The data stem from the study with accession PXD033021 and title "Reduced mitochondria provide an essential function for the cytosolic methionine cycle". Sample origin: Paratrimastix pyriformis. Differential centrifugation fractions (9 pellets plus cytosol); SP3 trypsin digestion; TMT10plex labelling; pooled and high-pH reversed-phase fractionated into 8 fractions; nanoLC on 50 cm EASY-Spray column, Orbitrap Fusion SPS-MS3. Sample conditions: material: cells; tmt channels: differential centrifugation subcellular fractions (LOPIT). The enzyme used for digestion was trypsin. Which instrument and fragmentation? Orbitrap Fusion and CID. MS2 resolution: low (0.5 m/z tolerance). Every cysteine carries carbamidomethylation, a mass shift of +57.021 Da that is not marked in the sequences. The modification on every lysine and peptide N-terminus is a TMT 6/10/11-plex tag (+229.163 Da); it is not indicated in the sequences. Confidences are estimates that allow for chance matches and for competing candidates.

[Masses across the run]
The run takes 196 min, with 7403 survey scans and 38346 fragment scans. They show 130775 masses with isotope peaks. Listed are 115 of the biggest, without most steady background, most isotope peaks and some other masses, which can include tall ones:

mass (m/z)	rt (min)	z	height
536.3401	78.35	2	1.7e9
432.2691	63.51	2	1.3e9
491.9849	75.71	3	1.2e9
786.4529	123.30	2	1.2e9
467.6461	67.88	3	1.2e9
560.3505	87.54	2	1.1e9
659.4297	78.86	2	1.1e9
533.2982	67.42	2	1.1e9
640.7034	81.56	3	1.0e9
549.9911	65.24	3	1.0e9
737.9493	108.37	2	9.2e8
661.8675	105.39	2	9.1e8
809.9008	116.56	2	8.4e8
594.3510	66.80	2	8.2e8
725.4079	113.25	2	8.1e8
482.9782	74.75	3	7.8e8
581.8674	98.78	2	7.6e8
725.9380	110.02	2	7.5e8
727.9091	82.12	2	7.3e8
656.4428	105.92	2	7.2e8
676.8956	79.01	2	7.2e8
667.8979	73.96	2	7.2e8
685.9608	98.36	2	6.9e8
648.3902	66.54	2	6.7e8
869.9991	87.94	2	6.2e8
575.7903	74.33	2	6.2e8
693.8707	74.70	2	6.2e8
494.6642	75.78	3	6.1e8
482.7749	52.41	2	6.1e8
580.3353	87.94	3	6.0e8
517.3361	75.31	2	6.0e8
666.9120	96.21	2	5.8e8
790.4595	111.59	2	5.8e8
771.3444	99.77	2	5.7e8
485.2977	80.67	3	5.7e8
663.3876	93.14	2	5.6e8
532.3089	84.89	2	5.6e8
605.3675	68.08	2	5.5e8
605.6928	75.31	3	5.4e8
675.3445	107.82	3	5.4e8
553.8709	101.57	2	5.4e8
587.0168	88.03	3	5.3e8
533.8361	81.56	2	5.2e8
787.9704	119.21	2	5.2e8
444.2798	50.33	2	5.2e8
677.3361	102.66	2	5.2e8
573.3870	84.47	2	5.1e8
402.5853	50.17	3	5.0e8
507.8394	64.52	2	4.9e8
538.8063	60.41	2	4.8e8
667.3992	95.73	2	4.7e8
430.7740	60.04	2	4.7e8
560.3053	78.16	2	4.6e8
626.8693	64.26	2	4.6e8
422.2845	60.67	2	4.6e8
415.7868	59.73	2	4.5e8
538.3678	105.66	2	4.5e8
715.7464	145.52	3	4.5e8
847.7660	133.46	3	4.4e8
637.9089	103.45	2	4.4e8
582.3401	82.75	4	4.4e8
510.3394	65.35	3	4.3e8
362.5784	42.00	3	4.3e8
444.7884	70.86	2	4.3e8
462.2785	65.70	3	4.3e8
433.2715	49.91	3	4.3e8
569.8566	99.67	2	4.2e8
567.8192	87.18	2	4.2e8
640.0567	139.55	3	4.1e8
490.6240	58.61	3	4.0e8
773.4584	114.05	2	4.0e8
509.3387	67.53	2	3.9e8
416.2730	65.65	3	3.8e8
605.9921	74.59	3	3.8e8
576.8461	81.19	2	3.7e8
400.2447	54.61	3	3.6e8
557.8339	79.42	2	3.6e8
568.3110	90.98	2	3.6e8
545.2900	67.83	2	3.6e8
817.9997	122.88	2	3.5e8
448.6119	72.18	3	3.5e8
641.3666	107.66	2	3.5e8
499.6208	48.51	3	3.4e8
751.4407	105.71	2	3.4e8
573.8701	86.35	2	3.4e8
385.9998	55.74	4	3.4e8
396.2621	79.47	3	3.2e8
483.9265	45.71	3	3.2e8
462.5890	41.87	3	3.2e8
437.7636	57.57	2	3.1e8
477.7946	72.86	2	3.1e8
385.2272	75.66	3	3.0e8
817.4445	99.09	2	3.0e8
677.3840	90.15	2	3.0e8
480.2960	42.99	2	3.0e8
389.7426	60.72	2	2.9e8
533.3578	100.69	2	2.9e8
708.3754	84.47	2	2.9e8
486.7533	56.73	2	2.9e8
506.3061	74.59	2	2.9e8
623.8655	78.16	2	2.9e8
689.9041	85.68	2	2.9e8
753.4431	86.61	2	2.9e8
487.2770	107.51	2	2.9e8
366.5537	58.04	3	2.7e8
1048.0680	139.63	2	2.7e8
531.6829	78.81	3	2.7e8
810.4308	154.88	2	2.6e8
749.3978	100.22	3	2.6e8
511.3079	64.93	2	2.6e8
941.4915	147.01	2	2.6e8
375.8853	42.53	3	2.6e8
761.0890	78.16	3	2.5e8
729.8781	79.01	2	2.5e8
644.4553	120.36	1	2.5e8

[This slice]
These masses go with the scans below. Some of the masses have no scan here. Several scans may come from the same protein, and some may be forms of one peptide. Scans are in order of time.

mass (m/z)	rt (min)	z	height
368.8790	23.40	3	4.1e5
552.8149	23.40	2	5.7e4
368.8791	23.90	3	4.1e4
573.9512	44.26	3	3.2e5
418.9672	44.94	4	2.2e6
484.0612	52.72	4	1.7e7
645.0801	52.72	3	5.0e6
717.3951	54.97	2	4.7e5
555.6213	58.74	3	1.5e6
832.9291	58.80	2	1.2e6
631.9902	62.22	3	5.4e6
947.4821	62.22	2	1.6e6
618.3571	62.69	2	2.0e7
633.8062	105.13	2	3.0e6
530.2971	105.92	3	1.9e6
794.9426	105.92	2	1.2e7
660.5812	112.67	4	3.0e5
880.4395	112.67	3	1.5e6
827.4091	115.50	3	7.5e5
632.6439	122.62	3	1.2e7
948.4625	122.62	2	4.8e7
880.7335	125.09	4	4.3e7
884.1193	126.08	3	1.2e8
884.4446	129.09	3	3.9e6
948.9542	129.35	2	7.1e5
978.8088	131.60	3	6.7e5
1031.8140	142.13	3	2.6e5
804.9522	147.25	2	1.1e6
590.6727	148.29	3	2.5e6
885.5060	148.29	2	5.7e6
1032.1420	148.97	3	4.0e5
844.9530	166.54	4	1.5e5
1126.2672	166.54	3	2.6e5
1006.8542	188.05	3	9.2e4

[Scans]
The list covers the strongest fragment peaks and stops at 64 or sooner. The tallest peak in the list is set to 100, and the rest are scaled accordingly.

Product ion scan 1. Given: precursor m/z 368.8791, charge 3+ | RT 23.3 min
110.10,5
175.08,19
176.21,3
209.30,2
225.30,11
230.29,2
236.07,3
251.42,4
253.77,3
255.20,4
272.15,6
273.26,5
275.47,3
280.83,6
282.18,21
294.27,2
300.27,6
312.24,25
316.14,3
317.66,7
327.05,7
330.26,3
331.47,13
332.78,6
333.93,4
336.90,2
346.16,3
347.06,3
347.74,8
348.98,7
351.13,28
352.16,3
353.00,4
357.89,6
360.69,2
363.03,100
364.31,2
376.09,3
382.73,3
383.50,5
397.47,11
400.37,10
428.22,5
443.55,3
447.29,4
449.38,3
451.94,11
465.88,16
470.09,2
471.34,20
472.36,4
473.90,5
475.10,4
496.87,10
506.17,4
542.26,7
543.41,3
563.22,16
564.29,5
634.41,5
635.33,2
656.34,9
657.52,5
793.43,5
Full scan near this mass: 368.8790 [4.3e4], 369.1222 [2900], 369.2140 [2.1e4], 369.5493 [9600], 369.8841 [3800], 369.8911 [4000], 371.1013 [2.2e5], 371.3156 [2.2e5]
Ions assigned:
y1 175.08
y2 312.24
y3 2+ 225.30
y4 506.17
y5 563.22
y5 2+ 282.18
y6 634.41
y6 2+ 317.66
b2 400.37
b3 471.34
b4 542.26
b6 656.34
b7 793.43
b7 2+ 397.47
b8 2+ 465.88
precursor-H2O 3+ 363.03
immonium H 110.10
b3 iso1 472.36
b4 iso1 543.41
y5 iso1 564.29
y6 iso1 635.33
b6 iso1 657.52
Interpretation: GIAAGGHHR - 99%
Source protein: Pyruvate:ferredoxin oxidoreductase (PAPYR_12211, A0ABQ8U3W5)

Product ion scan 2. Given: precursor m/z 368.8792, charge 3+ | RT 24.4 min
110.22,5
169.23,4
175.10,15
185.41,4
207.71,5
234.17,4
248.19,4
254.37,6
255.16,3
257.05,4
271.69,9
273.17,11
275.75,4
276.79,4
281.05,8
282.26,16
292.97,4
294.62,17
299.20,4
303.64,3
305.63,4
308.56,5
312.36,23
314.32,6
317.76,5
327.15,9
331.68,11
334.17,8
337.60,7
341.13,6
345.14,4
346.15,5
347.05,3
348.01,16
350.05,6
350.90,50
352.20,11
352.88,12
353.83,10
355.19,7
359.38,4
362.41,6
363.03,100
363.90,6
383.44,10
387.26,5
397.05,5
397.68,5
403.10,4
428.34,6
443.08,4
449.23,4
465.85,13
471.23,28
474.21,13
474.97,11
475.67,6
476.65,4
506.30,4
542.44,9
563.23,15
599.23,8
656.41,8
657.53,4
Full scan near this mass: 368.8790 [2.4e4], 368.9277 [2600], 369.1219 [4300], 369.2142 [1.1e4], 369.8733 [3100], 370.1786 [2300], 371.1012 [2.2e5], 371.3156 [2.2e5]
The same precursor as scan 1. The peaks in common include scan 1's b4, b6, b8 2+, y1, y2, y4, y5 and y5 2+.
Ions assigned:
y1 175.10
y2 312.36
y3 449.23
y4 506.30
y5 563.23
y5 2+ 282.26
b3 471.23
b4 542.44
b4 2+ 271.69
b5 599.23
b6 656.41
b8 2+ 465.85
precursor-H2O 3+ 363.03
b6 iso1 657.53
Interpretation: GIAAGGHHR - 99%
Source protein: Pyruvate:ferredoxin oxidoreductase (PAPYR_12211, A0ABQ8U3W5)

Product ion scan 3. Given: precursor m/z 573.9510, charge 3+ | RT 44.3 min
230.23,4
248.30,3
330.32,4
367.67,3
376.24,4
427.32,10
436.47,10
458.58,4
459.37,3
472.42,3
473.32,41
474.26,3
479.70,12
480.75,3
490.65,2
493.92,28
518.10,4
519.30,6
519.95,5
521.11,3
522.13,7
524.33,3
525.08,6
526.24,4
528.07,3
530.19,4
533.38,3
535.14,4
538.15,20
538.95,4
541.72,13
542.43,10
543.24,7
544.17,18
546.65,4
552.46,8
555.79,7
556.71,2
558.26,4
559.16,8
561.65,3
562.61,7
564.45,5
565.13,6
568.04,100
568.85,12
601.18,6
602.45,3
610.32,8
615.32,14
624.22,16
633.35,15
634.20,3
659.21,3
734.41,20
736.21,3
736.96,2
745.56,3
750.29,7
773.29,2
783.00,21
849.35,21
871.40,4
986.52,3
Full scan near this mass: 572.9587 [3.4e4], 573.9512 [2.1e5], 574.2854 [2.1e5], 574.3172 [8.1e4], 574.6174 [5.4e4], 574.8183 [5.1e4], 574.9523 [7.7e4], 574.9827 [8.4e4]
Ions assigned:
y1 376.24
y2 473.32
y3 633.35
y4 734.41
y5 871.40
y5 2+ 436.47
b2 519.30
b4 750.29
b5 849.35
b6 986.52
b6 2+ 493.92
b7 2+ 544.17
b8 2+ 624.22
y5-H2O 2+ 427.32
y3-H2O or b8-H2O 2+ 615.32
precursor-H2O 3+ 568.04
y2 iso1 474.26
y3 iso1 634.20
Interpretation: CEACVHTCPK - 99%
Source protein: Pyruvate:ferredoxin oxidoreductase (PAPYR_12211, A0ABQ8U3W5)

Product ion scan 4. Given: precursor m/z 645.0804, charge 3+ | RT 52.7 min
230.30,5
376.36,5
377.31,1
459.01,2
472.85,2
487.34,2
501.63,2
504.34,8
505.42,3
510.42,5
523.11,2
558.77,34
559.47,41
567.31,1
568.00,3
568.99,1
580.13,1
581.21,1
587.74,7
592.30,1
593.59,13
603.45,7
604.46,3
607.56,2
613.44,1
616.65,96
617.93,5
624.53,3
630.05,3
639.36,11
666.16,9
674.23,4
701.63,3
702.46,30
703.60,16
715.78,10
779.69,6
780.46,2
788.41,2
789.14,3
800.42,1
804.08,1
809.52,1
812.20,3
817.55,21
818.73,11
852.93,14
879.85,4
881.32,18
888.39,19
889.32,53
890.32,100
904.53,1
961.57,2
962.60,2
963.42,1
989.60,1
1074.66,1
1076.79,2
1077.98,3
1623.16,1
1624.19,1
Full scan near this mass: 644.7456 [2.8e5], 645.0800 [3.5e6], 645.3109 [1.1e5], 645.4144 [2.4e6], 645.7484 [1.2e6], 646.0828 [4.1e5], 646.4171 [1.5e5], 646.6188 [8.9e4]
Ions assigned:
y1 376.36
y2 504.34
y3 603.45
y4 702.46
y5 817.55
y7 989.60
y8 2+ 674.23
b4 2+ 558.77
b5 2+ 616.65
b6 2+ 666.16
b7 2+ 715.78
b8 2+ 779.69
b5-H2O 2+ 607.56
a1 559.47
precursor-H2O 3+ 639.36
y1 iso1 377.31
y2 iso1 505.42
y3 iso1 604.46
y4 iso1 703.60
y5 iso1 818.73
Interpretation: KKGDDVVQK - 99%
Source protein: Pyruvate:ferredoxin oxidoreductase (PAPYR_12211, A0ABQ8U3W5)

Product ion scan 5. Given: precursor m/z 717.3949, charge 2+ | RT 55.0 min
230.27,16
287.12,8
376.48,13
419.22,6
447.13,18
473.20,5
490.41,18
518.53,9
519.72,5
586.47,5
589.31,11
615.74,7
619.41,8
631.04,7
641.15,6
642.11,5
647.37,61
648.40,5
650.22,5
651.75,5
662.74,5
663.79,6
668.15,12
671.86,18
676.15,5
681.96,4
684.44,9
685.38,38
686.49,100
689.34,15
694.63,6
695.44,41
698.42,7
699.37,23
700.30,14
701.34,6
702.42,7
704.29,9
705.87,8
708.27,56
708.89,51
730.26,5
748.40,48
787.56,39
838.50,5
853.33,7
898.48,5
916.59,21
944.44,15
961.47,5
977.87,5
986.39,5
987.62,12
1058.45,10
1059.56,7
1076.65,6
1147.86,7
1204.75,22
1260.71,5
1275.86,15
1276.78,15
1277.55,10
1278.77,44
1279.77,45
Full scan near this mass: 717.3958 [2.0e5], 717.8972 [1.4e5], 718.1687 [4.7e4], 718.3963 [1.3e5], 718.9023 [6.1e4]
Ions assigned:
y1 376.48
y2 490.41
y3 589.31
y4 686.49
y5 787.56
y6 916.59
y7 987.62
b1 287.12
b2 447.13
b4 647.37
b5 748.40
b7 944.44
b8 1058.45
y6-H2O 898.48
a2 419.22
precursor-H2O 2+ 708.27
b4 iso1 648.40
b8 iso1 1059.56
Interpretation: GCAETPVNK - 99%
Source protein: Pyruvate:ferredoxin oxidoreductase (PAPYR_12211, A0ABQ8U3W5)

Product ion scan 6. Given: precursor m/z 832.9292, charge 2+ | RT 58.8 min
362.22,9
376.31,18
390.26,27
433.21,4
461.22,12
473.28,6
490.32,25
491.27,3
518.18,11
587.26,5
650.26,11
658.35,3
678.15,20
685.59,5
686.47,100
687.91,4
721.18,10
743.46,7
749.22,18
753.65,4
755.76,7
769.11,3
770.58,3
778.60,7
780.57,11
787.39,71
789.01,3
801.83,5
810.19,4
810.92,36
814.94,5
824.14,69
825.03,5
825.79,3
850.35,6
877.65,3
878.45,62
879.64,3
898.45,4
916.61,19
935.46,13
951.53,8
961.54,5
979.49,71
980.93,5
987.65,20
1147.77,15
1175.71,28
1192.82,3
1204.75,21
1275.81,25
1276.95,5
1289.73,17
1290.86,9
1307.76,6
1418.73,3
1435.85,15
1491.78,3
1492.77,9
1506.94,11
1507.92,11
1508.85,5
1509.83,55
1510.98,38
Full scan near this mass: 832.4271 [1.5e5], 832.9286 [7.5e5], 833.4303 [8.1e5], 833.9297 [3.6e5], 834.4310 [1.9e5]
Against scan 5, this peptide measures about 231.07 Da heavier. Recurring here: that scan's y1, y4, y5, y6 and y7. Shifted by that mass: that scan's b1 to 518.18 (b3 here), b2 to 678.15 (b4 here), b4 to 878.45 (b6 here), b5 to 979.49 (b7 here), b7 to 1175.71 (b9 here).
Ions assigned:
y1 376.31
y4 686.47
y5 787.39
y6 916.61
y7 987.65
y8 1147.77
y9 1204.75
y10 1275.81
b1 390.26
b2 461.22
b3 518.18
b4 678.15
b5 749.22
b6 878.45
b7 979.49
b9 1175.71
b10 1289.73
y2-NH3 473.28
y5-NH3 770.58
y6-H2O 898.45
b7-H2O 961.54
a1 362.22
a2 433.21
a4 650.26
a6 850.35
a7 951.53
y2 or a3 490.32
precursor-H2O 2+ 824.14
b6 iso1 879.64
y10 iso1 1276.95
b10 iso1 1290.86
Interpretation: CAGCAETPVNK - 99%
Source protein: Pyruvate:ferredoxin oxidoreductase (PAPYR_12211, A0ABQ8U3W5)

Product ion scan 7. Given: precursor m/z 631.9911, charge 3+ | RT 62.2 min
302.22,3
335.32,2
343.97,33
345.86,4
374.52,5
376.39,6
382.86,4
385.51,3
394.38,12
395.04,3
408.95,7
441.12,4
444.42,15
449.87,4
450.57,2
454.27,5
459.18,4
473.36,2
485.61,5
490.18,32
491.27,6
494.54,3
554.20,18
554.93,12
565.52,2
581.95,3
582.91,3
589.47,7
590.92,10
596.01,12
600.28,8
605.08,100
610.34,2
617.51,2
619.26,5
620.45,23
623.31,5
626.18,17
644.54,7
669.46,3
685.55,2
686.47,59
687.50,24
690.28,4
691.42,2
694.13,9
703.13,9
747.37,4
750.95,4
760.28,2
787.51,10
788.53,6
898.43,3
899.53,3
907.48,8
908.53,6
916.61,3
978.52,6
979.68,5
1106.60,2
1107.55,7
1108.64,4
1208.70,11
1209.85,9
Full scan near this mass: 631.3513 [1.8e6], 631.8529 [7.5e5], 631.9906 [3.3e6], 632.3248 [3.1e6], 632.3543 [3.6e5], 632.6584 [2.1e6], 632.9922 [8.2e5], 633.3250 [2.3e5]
Against scan 6, the neutral mass is about 229.11 Da heavier. Shared peaks include scan 6's y1, y4, y5 and y6. Shifted by that mass: scan 6's b3 to 747.37 (b6 here), b4 to 907.48 (b7 here), b5 to 978.52 (b8 here), b6 to 1107.55 (b9 here), b7 to 1208.70 (b10 here).
Ions assigned:
y1 376.39
y3 589.47
y4 686.47
y4 2+ 343.97
y5 787.51
y5 2+ 394.38
y6 916.61
y7 2+ 494.54
b6 747.37
b7 907.48
b7 2+ 454.27
b8 978.52
b9 1107.55
b9 2+ 554.20
b10 1208.70
b10 2+ 605.08
b12 2+ 703.13
y4-NH3 669.46
y6-NH3 899.53
b10-H2O 2+ 596.01
b12-H2O 2+ 694.13
b13-H2O 2+ 750.95
b8 2+ or y2 490.18
precursor-H2O 3+ 626.18
y4 iso1 687.50
y5 iso1 788.53
b7 iso1 908.53
b9 iso1 1108.64
b10 iso1 1209.85
Interpretation: SAACAGCAETPVNK - 99%
Source protein: Pyruvate:ferredoxin oxidoreductase (PAPYR_12211, A0ABQ8U3W5)

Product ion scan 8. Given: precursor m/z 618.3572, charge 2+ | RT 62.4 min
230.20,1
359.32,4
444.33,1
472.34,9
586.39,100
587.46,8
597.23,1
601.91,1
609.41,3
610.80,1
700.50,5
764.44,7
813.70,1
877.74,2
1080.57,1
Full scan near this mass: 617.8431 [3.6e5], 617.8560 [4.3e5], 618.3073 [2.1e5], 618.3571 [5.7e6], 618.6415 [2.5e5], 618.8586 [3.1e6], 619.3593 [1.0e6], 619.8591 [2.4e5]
Ions assigned:
y5 764.44
y6 877.74
b2 472.34
b3 587.46
a2 444.33
precursor-H2O 2+ 609.41
Interpretation: ELDAMAK - 30% / ELPGSM[+15.9949]K - 25%
More than one peptide fits the precursor and some of the fragments.
Source protein: Uncharacterized protein (PAPYR_1859, A0ABQ8URG2), if the peptide is right

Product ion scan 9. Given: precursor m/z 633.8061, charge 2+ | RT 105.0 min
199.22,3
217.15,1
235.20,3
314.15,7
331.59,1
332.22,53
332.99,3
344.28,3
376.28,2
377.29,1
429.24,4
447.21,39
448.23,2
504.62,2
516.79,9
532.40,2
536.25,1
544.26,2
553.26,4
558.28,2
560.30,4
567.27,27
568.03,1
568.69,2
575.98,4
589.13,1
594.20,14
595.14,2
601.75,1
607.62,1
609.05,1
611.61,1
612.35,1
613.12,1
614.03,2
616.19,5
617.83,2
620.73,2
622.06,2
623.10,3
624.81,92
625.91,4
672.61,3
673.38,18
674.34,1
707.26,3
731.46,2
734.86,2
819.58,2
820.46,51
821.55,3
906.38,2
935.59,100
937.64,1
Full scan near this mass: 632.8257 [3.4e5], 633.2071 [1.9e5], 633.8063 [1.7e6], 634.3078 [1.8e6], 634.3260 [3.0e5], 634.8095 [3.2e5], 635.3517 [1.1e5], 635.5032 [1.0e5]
Ions assigned:
y2 235.20
y3 332.22
y4 447.21
y5 594.20
y6 707.26
b3 560.30
b4 673.38
b5 820.46
b6 935.59
y3-H2O 314.15
y4-H2O 429.24
a3 532.40
precursor-H2O 2+ 624.81
y4 iso1 448.23
y5 iso1 595.14
b4 iso1 674.34
b5 iso1 821.55
Interpretation: SNEIFDPTD - 99%
Source protein: Pyruvate:ferredoxin oxidoreductase (PAPYR_12211, A0ABQ8U3W5)

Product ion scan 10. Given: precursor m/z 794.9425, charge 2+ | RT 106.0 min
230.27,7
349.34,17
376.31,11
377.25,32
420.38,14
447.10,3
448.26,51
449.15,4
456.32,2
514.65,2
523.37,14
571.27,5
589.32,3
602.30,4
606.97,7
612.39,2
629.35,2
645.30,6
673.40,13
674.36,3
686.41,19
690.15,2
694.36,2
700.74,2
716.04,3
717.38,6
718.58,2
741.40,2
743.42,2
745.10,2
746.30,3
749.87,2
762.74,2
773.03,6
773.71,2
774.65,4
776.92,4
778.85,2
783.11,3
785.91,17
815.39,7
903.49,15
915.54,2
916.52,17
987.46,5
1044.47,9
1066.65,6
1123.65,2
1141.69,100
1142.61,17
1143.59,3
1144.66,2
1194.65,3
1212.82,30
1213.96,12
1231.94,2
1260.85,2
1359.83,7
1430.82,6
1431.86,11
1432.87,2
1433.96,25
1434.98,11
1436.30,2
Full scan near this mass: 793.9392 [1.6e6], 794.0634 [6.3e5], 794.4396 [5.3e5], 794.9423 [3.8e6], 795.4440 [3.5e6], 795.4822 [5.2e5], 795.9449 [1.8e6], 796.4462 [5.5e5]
Ions assigned:
y1 376.31
y2 523.37
y3 686.41
y4 815.39
y5 916.52
y6 987.46
y7 1044.47
y8 1141.69
y8 2+ 571.27
y9 1212.82
y9 2+ 606.97
b1 377.25
b2 448.26
b4 602.30
b5 673.40
b7 903.49
b8 1066.65
y8-H2O 1123.65
y9-H2O 1194.65
a1 349.34
a2 420.38
precursor-H2O 2+ 785.91
b2 iso1 449.15
b5 iso1 674.36
y8 iso1 1142.61
y9 iso1 1213.96
Interpretation: FAPGATEYFK - 99%
Source protein: Pyruvate:ferredoxin oxidoreductase (PAPYR_12211, A0ABQ8U3W5)

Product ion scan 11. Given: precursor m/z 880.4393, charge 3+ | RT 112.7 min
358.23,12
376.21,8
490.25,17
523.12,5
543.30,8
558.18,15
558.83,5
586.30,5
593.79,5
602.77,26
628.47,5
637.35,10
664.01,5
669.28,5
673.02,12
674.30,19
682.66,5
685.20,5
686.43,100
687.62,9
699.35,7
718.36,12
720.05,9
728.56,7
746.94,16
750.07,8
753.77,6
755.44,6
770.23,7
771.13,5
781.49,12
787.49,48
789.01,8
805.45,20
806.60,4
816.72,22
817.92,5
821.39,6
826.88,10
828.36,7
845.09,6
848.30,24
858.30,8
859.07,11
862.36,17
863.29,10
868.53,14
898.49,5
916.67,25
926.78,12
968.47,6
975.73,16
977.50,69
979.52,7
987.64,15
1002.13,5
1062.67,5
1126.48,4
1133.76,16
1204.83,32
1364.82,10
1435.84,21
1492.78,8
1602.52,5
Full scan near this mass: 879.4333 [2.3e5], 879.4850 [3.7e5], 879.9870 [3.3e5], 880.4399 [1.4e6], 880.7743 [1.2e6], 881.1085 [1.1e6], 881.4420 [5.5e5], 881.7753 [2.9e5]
Relative to scan 7, this peptide measures about 745.34 Da heavier. Recurring here: that scan's y1, y4, y5 and y6. Shifted by that mass, divided by the ion's charge: scan 7's b6 to 1492.78 (b12 here), b7 2+ to 826.88 (b13 2+ here), b10 2+ to 977.50 (b16 2+ here).
Ions assigned:
y1 376.21
y2 490.25
y4 686.43
y5 787.49
y6 916.67
y7 987.64
b1 358.23
b3 586.30
b4 699.35
b6 975.73
b7 1062.67
b8 1133.76
b10 1364.82
b12 1492.78
b12 2+ 746.94
b13 2+ 826.88
b14 2+ 862.36
b16 2+ 977.50
y11 2+ or b11 2+ 718.36
y9 or b9 1204.83
y11 or b11 1435.84
y4 iso1 687.62
Interpretation: QPMLEFSAACAGCAETPVNK - 99%
Source protein: Pyruvate:ferredoxin oxidoreductase (PAPYR_12211, A0ABQ8U3W5)

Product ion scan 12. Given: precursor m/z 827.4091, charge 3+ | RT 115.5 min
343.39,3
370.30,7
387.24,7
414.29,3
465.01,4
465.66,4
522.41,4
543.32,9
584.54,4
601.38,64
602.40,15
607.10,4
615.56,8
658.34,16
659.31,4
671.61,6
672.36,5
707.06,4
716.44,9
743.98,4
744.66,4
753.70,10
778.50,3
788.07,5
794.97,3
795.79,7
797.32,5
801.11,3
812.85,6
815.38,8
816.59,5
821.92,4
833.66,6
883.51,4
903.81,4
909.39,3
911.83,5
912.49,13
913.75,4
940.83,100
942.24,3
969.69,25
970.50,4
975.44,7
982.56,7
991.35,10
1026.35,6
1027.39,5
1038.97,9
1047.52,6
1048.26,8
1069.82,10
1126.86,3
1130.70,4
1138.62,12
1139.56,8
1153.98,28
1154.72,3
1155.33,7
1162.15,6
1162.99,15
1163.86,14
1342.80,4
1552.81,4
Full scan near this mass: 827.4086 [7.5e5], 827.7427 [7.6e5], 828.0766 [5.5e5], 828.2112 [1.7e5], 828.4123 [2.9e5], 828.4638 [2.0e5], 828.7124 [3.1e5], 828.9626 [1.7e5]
Ions assigned:
y3 387.24
y5 601.38
y6 716.44
y7 815.38
y8 975.44
y9 1138.62
y15 2+ 969.69
y17 2+ 1069.82
b1 343.39
b2 414.29
b3 543.32
b4 658.34
b7 2+ 522.41
b9 1342.80
b10 2+ 753.70
b13 2+ 940.83
b14 2+ 991.35
b15 2+ 1047.52
b17 2+ 1153.98
b15-NH3 2+ or b15-H2O 2+ 1038.97
y5 iso1 602.40
b4 iso1 659.31
y9 iso1 1139.56
Interpretation: IAEDRDNWIYCVDTLPDR - 99%
Source protein: Pyruvate:ferredoxin oxidoreductase (PAPYR_12211, A0ABQ8U3W5)

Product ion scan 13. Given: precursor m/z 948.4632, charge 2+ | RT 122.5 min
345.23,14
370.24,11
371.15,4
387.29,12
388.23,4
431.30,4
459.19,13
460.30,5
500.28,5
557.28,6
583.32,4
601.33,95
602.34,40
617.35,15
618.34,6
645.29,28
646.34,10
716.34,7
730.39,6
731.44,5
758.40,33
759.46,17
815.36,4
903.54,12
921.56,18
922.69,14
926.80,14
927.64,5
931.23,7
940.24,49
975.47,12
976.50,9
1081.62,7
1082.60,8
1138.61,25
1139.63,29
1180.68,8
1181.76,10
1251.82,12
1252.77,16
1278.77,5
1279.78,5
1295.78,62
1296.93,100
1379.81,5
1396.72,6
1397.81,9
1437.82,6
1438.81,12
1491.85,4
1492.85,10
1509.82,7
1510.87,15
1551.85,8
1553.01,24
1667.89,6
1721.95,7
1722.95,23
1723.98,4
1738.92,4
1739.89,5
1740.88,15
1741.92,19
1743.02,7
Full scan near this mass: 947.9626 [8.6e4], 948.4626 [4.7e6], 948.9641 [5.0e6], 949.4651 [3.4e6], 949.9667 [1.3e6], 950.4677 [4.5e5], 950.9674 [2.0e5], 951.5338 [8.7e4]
Compared with scan 12, the neutral mass is about 584.29 Da lighter. The peaks in common include scan 12's y3, y5, y6, y7, y8 and y9. Moved by the same mass: that scan's b9 to 758.40 (b4 here).
Ions assigned:
y3 387.29
y4 500.28
y5 601.33
y6 716.34
y7 815.36
y8 975.47
y9 1138.61
y10 1251.82
y11 1437.82
y12 1551.85
b1 345.23
b2 459.19
b3 645.29
b4 758.40
b5 921.56
b6 1081.62
b7 1180.68
b8 1295.78
b9 1396.72
b10 1509.82
b12 1721.95
y3-NH3 370.24
y5-H2O 583.32
b5-H2O 903.54
b8-NH3 1278.77
b9-NH3 1379.81
b10-H2O 1491.85
b10-NH3 1492.85
a2 431.30
a3 617.35
a4 730.39
y3-NH3 iso1 371.15
y3 iso1 388.23
b2 iso1 460.30
y5 iso1 602.34
b3 iso1 646.34
b4 iso1 759.46
Interpretation: DNWIYCVDTLPDR - 99%
Source protein: Pyruvate:ferredoxin oxidoreductase (PAPYR_12211, A0ABQ8U3W5)

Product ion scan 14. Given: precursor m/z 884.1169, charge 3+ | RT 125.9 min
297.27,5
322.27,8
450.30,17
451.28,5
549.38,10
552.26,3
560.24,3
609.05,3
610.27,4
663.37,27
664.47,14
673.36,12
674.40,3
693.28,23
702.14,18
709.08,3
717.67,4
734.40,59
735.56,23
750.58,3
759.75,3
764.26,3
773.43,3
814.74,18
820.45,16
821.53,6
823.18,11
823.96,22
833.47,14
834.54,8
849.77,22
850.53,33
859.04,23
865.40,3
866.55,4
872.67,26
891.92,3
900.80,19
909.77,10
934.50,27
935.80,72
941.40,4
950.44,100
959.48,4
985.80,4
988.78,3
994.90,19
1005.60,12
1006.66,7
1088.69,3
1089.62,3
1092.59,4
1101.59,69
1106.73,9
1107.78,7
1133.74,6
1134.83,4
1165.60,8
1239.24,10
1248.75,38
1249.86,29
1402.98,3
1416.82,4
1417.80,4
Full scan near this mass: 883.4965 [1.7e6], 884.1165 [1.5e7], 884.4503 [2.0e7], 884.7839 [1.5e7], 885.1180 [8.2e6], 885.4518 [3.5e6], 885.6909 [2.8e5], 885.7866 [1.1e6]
Compared with scan 9, this peptide measures about 1383.73 Da heavier. The peaks in common include that scan's b3, b4 and b5.
Ions assigned:
y2 322.27
y3 450.30
y4 549.38
y5 663.37
y6 734.40
y7 833.47
y8 934.50
y9 1005.60
y10 1106.73
y13 2+ 702.14
b3 560.24
b4 673.36
b5 820.45
b9 1248.75
b11 1416.82
b11 2+ 709.08
b15 2+ 909.77
b17 2+ 994.90
y10-H2O 1088.69
y10-NH3 1089.62
y14-H2O 2+ 750.58
b16-H2O 2+ 950.44
y3 iso1 451.28
y5 iso1 664.47
b4 iso1 674.40
y6 iso1 735.56
b5 iso1 821.53
y7 iso1 834.54
y9 iso1 1006.66
y10 iso1 1107.78
b9 iso1 1249.86
b11 iso1 1417.80
Interpretation: SNEIFDPTDPAQTATVANVQFR - 99%
Source protein: Pyruvate:ferredoxin oxidoreductase (PAPYR_12211, A0ABQ8U3W5)

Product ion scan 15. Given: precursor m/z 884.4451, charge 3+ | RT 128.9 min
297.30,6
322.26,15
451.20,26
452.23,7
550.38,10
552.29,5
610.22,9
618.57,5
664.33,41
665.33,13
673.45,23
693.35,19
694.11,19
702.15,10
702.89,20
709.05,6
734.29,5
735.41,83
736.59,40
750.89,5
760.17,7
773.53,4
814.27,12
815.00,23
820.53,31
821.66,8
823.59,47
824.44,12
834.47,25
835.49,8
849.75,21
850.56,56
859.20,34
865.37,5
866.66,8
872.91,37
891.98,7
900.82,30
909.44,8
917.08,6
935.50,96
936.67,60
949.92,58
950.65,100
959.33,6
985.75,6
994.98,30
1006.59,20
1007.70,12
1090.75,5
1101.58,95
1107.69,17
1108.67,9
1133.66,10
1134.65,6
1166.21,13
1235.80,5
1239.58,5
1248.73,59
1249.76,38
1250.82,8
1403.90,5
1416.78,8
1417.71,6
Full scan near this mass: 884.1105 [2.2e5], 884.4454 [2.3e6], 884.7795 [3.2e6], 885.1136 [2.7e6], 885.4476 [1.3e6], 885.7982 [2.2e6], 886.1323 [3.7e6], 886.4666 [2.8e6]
Relative to scan 14, the neutral mass is about 0.98 Da heavier. Recurring here: scan 14's b5, b9, b11, b11 2+, b15 2+, b17 2+, y2 and y13 2+.
Ions assigned:
y2 322.26
y3 451.20
y4 550.38
y5 664.33
y6 735.41
y7 834.47
y9 1006.59
y10 1107.69
y11 1235.80
y11 2+ 618.57
y13 1403.90
y13 2+ 702.15
y14 2+ 760.17
b4 673.45
b5 820.53
b8 1133.66
b9 1248.73
b11 1416.78
b11 2+ 709.05
b13 2+ 823.59
b15 2+ 909.44
b17 2+ 994.98
y13-H2O 2+ 693.35
y14-H2O 2+ 750.89
b16-H2O 2+ 949.92
b17-H2O 2+ 985.75
y16 2+ or b14 2+ 859.20
y8 or b6 935.50
y3 iso1 452.23
y5 iso1 665.33
y6 iso1 736.59
b5 iso1 821.66
y7 iso1 835.49
y9 iso1 1007.70
y10 iso1 1108.67
b8 iso1 1134.65
b9 iso1 1249.76
b11 iso1 1417.71
Interpretation: SNEIFDPTDPAQTATVANVQ[+0.9840]FR - 65% / SNEIFDPTDPAQTATVAN[+0.9840]VQFR - 25%
Too few site-determining ions to place the modification firmly.
Source protein: Pyruvate:ferredoxin oxidoreductase (PAPYR_12211, A0ABQ8U3W5)

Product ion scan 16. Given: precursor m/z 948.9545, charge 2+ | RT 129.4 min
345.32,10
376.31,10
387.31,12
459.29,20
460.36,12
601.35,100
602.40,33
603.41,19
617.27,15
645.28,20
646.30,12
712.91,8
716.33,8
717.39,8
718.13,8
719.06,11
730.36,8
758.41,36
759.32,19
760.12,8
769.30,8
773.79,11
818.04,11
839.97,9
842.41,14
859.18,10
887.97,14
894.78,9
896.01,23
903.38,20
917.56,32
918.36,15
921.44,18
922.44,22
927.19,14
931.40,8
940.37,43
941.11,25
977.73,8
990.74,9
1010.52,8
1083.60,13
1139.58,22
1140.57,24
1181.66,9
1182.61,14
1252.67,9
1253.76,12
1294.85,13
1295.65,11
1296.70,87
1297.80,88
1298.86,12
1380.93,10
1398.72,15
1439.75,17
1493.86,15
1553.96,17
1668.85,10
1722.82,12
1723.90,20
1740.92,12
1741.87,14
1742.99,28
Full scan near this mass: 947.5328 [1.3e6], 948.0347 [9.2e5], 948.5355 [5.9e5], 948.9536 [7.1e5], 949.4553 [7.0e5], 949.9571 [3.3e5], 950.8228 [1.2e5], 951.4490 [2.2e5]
Ions assigned: none
Interpretation: not identified

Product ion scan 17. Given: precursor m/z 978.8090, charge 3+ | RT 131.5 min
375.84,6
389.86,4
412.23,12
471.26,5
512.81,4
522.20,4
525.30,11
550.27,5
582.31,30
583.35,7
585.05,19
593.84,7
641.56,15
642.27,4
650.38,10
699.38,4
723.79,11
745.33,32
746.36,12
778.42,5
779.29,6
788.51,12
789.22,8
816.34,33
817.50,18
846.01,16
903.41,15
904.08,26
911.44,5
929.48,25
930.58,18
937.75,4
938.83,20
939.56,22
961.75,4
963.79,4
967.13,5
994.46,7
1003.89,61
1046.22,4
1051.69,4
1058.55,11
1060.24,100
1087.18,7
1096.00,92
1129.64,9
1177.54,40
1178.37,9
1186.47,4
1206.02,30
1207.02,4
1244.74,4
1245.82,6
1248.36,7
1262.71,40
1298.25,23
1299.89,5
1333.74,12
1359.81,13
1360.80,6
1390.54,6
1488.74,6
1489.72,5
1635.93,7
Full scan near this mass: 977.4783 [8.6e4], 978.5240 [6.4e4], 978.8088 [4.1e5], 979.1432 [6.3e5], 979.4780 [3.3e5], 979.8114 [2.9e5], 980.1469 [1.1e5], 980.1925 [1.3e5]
Ions assigned:
y5 412.23
y8 745.33
y9 816.34
y10 929.48
y11 1058.55
y12 1129.64
y15 1488.74
b6 778.42
b6 2+ 389.86
b7 2+ 471.26
b9 2+ 550.27
b10 1186.47
b10 2+ 593.84
b11 2+ 650.38
b12 2+ 723.79
b13 2+ 788.51
b14 2+ 846.01
b15 2+ 903.41
b16 2+ 938.83
b17 2+ 1003.89
b18 2+ 1060.24
b19 2+ 1096.00
y10-H2O 911.44
b17-H2O 2+ 994.46
y6 or b3 525.30
y7 or b4 582.31
y23 2+ or b20 2+ 1177.54
y24 2+ or b21 2+ 1206.02
y8 iso1 746.36
y9 iso1 817.50
y10 iso1 930.58
y15 iso1 1489.72
Interpretation: TGHGPVYTGSLFEDDAELAYGIAAGGH - 99%
Source protein: Pyruvate:ferredoxin oxidoreductase (PAPYR_12211, A0ABQ8U3W5)

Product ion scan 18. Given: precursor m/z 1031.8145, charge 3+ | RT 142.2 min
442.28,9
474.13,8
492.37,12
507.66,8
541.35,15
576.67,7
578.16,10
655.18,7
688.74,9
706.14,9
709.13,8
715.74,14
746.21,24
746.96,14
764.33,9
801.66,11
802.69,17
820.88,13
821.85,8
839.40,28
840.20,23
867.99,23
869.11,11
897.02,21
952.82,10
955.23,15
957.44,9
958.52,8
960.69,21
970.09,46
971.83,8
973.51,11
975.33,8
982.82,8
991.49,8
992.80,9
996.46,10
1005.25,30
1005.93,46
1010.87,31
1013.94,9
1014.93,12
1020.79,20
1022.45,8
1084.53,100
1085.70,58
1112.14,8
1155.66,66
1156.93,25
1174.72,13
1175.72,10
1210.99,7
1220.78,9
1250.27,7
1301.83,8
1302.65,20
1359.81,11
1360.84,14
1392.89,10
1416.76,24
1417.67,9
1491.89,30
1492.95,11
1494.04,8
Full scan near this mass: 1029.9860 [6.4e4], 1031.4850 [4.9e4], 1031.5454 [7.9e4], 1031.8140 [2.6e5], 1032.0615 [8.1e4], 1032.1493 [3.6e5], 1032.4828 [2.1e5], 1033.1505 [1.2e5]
Ions assigned:
y4 492.37
y5 655.18
y9 1084.53
y10 1155.66
y11 1302.65
y12 1359.81
y13 1416.76
y13 2+ 709.13
y17 2+ 960.69
b2 442.28
b3 541.35
b7 957.44
b9 1174.72
b11 1392.89
b12 1491.89
b13 2+ 839.40
b14 2+ 867.99
b16 2+ 970.09
b17 2+ 1005.93
b22 2+ 1301.83
y4-H2O 474.13
b21-H2O 2+ 1210.99
y9 iso1 1085.70
b9 iso1 1175.72
y13 iso1 1417.67
b12 iso1 1492.95
Interpretation: LVVANACGCSMVWGGFAPTCAYTTDR - 99%
Source protein: Pyruvate:ferredoxin oxidoreductase (PAPYR_12211, A0ABQ8U3W5)

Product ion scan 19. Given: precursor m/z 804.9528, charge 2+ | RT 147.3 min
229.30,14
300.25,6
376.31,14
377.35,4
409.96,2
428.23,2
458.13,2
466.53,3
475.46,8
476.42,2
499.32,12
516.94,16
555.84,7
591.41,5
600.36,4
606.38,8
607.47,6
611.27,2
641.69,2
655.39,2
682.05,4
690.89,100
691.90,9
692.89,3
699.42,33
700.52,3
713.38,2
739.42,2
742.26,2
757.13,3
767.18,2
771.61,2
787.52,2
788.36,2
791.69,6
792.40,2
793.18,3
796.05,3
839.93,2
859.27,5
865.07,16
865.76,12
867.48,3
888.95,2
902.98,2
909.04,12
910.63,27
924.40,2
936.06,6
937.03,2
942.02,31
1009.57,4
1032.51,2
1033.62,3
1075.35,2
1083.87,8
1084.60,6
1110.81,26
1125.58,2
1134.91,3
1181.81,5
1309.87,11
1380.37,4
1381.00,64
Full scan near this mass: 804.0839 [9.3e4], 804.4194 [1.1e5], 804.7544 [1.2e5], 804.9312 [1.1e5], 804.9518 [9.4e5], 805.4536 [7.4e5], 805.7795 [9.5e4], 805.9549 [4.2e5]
Ions assigned:
y2 229.30
y3 300.25
y4 428.23
y5 499.32
y9 910.63
y10 1009.57
b3 600.36
b4 699.42
b6 867.48
b8 1110.81
b9 1181.81
b10 1309.87
b11 1381.00
precursor-H2O 2+ 796.05
b4 iso1 700.52
Interpretation: QIEVPAGWAQAPL - 99%
Source protein: Pyruvate:ferredoxin oxidoreductase (PAPYR_12211, A0ABQ8U3W5)

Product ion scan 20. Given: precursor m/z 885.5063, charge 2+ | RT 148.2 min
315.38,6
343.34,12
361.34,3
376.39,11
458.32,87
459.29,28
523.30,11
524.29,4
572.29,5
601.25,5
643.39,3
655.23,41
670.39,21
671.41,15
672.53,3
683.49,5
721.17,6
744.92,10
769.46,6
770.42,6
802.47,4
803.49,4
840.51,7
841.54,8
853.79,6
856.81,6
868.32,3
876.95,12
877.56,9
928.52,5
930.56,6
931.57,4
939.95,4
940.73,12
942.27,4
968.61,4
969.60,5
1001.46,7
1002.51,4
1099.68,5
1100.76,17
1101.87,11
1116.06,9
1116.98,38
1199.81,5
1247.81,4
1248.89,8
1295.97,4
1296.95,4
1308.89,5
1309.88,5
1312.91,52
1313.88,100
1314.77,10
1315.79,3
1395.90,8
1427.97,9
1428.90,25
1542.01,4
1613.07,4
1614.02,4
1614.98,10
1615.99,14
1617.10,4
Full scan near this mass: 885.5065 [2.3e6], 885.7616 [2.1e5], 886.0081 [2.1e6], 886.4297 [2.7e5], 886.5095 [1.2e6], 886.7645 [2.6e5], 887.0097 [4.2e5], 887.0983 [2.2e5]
Ions assigned:
y1 376.39
y2 523.30
y3 670.39
y4 769.46
y5 840.51
y6 968.61
y7 1099.68
y9 1312.91
y10 1427.97
b1 343.34
b2 458.32
b3 572.29
b5 802.47
b6 930.56
b7 1001.46
b8 1100.76
b9 1247.81
a1 315.38
a4 643.39
b2 iso1 459.29
y2 iso1 524.29
b6 iso1 931.57
b7 iso1 1002.51
b8 iso1 1101.87
Interpretation: IN[+0.9840]NVMQAVFFK - 95%
Source protein: Pyruvate:ferredoxin oxidoreductase (PAPYR_12211, A0ABQ8U3W5)

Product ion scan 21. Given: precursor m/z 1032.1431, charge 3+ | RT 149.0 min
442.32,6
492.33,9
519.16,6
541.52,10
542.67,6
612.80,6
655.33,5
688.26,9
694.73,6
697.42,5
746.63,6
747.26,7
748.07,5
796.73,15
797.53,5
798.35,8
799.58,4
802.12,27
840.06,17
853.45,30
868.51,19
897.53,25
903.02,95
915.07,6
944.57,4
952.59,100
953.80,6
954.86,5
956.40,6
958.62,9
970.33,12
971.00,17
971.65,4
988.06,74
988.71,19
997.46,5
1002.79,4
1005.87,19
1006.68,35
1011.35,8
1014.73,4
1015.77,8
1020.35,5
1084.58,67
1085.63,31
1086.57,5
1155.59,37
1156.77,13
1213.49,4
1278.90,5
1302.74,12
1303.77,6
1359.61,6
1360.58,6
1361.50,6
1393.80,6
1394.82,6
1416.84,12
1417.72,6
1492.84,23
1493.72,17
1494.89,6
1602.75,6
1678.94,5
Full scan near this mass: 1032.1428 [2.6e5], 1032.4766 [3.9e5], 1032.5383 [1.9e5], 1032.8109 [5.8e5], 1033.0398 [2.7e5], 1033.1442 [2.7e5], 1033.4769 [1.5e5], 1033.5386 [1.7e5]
Relative to scan 18, the neutral mass is about 0.99 Da heavier. The peaks in common include that scan's b17 2+, y4, y5, y9, y10, y11, y12 and y13.
Ions assigned:
y4 492.33
y5 655.33
y9 1084.58
y10 1155.59
y11 1302.74
y12 1359.61
y13 1416.84
y14 1602.75
y14 2+ 802.12
b2 442.32
b3 541.52
b7 958.62
b8 1015.77
b11 1393.80
b12 1492.84
b13 1678.94
b13 2+ 840.06
b17 2+ 1005.87
b14 2+ or y7-H2O 868.51
y9 iso1 1085.63
y10 iso1 1156.77
y11 iso1 1303.77
y13 iso1 1417.72
b12 iso1 1493.72
Interpretation: LVVAN[+0.9840]ACGCSMVWGGFAPTCAYTTDR - 95%
Source protein: Pyruvate:ferredoxin oxidoreductase (PAPYR_12211, A0ABQ8U3W5)

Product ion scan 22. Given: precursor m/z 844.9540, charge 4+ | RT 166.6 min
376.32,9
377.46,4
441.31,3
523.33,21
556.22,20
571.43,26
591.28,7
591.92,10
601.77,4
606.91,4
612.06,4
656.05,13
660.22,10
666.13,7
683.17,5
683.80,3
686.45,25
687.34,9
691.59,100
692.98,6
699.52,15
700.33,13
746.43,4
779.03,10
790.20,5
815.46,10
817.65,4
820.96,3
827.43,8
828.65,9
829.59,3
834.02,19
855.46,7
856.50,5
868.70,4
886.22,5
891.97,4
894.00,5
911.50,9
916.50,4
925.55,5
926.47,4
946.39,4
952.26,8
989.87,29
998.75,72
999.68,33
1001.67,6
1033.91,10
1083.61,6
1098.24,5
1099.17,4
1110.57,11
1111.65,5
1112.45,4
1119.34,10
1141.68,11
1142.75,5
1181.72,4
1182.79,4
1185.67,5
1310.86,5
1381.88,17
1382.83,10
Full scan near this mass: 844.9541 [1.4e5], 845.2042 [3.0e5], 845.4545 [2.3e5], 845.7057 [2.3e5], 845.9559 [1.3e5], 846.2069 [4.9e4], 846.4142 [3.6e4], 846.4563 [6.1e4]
Compared with scan 10, the neutral mass is about 1787.92 Da heavier. Shared peaks include that scan's y1, y2, y3, y4, y5, y8, y8 2+ and y9 2+.
Ions assigned:
y1 376.32
y2 523.33
y3 686.45
y4 815.46
y5 916.50
y8 1141.68
y8 2+ 571.43
y9 2+ 606.91
y16 2+ 998.75
y17 2+ 1033.91
y18 2+ 1098.24
b7 925.55
b8 1111.65
b9 1182.79
b9 2+ 591.92
b10 1310.86
b10 2+ 656.05
b11 1381.88
b11 2+ 691.59
b15 2+ 911.50
y3 iso1 687.34
b8 iso1 1112.45
y8 iso1 1142.75
b11 iso1 1382.83
Interpretation: Q[+0.9840]IEVPAGWAQAPLETPVFAPGATEYFK - 90%
Source protein: Pyruvate:ferredoxin oxidoreductase (PAPYR_12211, A0ABQ8U3W5)

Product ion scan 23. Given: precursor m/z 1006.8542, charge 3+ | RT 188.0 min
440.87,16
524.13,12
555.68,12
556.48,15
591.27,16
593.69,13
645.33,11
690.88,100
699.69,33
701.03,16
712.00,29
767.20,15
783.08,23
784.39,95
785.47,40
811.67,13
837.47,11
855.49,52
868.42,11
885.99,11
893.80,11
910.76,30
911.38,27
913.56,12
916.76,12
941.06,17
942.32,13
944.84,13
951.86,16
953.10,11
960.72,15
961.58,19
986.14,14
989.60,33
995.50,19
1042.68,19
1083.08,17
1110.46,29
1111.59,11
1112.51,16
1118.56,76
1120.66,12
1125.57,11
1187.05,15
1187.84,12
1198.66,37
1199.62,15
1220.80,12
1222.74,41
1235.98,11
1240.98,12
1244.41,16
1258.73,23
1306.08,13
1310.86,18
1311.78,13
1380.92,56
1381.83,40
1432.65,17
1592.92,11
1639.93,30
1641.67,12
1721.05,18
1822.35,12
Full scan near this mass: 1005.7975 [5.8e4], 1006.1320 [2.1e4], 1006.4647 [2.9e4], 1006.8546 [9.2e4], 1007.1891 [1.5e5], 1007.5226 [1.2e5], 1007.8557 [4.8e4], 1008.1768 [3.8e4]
Ions assigned:
y7 784.39
y8 855.49
y11 1198.66
b4 699.69
b11 1380.92
b11 2+ 690.88
b15 2+ 911.38
b18 2+ 1083.08
b19 2+ 1118.56
y8-H2O 837.47
y7 iso1 785.47
y11 iso1 1199.62
b11 iso1 1381.83
Interpretation: QIEVPAGWAQAPLETPVFAPGATEYF - 60%
Source protein: Pyruvate:ferredoxin oxidoreductase (PAPYR_12211, A0ABQ8U3W5), if the peptide is right

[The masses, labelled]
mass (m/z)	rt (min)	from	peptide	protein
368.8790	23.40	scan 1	GIAAGGHHR	Pyruvate:ferredoxin oxidoreductase (A0ABQ8U3W5)
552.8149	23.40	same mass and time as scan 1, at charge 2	GIAAGGHHR	Pyruvate:ferredoxin oxidoreductase (A0ABQ8U3W5)
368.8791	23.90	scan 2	GIAAGGHHR	Pyruvate:ferredoxin oxidoreductase (A0ABQ8U3W5)
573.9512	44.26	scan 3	CEACVHTCPK	Pyruvate:ferredoxin oxidoreductase (A0ABQ8U3W5)
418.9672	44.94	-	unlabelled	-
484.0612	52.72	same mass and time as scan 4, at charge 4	KKGDDVVQK	Pyruvate:ferredoxin oxidoreductase (A0ABQ8U3W5)
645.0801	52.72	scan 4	KKGDDVVQK	Pyruvate:ferredoxin oxidoreductase (A0ABQ8U3W5)
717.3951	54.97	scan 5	GCAETPVNK	Pyruvate:ferredoxin oxidoreductase (A0ABQ8U3W5)
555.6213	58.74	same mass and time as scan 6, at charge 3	CAGCAETPVNK	Pyruvate:ferredoxin oxidoreductase (A0ABQ8U3W5)
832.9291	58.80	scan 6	CAGCAETPVNK	Pyruvate:ferredoxin oxidoreductase (A0ABQ8U3W5)
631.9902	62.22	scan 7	SAACAGCAETPVNK	Pyruvate:ferredoxin oxidoreductase (A0ABQ8U3W5)
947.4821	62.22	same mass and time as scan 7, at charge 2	SAACAGCAETPVNK	Pyruvate:ferredoxin oxidoreductase (A0ABQ8U3W5)
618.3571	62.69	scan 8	ELDAMAK (only a guess)	Uncharacterized protein (A0ABQ8URG2), if the peptide is right
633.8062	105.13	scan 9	SNEIFDPTD	Pyruvate:ferredoxin oxidoreductase (A0ABQ8U3W5)
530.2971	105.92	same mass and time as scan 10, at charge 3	FAPGATEYFK	Pyruvate:ferredoxin oxidoreductase (A0ABQ8U3W5)
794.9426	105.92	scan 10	FAPGATEYFK	Pyruvate:ferredoxin oxidoreductase (A0ABQ8U3W5)
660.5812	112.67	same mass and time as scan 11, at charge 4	QPMLEFSAACAGCAETPVNK	Pyruvate:ferredoxin oxidoreductase (A0ABQ8U3W5)
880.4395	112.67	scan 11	QPMLEFSAACAGCAETPVNK	Pyruvate:ferredoxin oxidoreductase (A0ABQ8U3W5)
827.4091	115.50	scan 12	IAEDRDNWIYCVDTLPDR	Pyruvate:ferredoxin oxidoreductase (A0ABQ8U3W5)
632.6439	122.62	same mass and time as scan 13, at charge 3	DNWIYCVDTLPDR	Pyruvate:ferredoxin oxidoreductase (A0ABQ8U3W5)
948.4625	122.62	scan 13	DNWIYCVDTLPDR	Pyruvate:ferredoxin oxidoreductase (A0ABQ8U3W5)
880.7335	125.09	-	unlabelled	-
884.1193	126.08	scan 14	SNEIFDPTDPAQTATVANVQFR	Pyruvate:ferredoxin oxidoreductase (A0ABQ8U3W5)
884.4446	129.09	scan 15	SNEIFDPTDPAQTATVANVQ[+0.9840]FR (site uncertain)	Pyruvate:ferredoxin oxidoreductase (A0ABQ8U3W5)
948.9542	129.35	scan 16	unlabelled	-
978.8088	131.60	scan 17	TGHGPVYTGSLFEDDAELAYGIAAGGH	Pyruvate:ferredoxin oxidoreductase (A0ABQ8U3W5)
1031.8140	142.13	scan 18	LVVANACGCSMVWGGFAPTCAYTTDR	Pyruvate:ferredoxin oxidoreductase (A0ABQ8U3W5)
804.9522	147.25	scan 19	QIEVPAGWAQAPL	Pyruvate:ferredoxin oxidoreductase (A0ABQ8U3W5)
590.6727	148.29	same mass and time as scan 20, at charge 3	IN[+0.9840]NVMQAVFFK	Pyruvate:ferredoxin oxidoreductase (A0ABQ8U3W5)
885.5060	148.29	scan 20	IN[+0.9840]NVMQAVFFK	Pyruvate:ferredoxin oxidoreductase (A0ABQ8U3W5)
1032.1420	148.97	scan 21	LVVAN[+0.9840]ACGCSMVWGGFAPTCAYTTDR	Pyruvate:ferredoxin oxidoreductase (A0ABQ8U3W5)
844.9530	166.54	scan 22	Q[+0.9840]IEVPAGWAQAPLETPVFAPGATEYFK	Pyruvate:ferredoxin oxidoreductase (A0ABQ8U3W5)
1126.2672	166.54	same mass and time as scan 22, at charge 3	Q[+0.9840]IEVPAGWAQAPLETPVFAPGATEYFK	Pyruvate:ferredoxin oxidoreductase (A0ABQ8U3W5)
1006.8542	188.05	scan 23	QIEVPAGWAQAPLETPVFAPGATEYF (uncertain)	Pyruvate:ferredoxin oxidoreductase (A0ABQ8U3W5), if the peptide is right

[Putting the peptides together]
- Scans 1, 2, 3, 4, 5, 6, 7, 9, 10, 11, 12, 13, 14, 15, 17, 18, 19, 20, 21 and 22: 17 peptides of Pyruvate:ferredoxin oxidoreductase (PAPYR_12211, A0ABQ8U3W5). These scans cover residues 1274-1284, 1308-1316, 1330-1356, 1466-1475, 1487-1546 and 1556-1610 of its 1870 residues. Scan 23 may belong here too.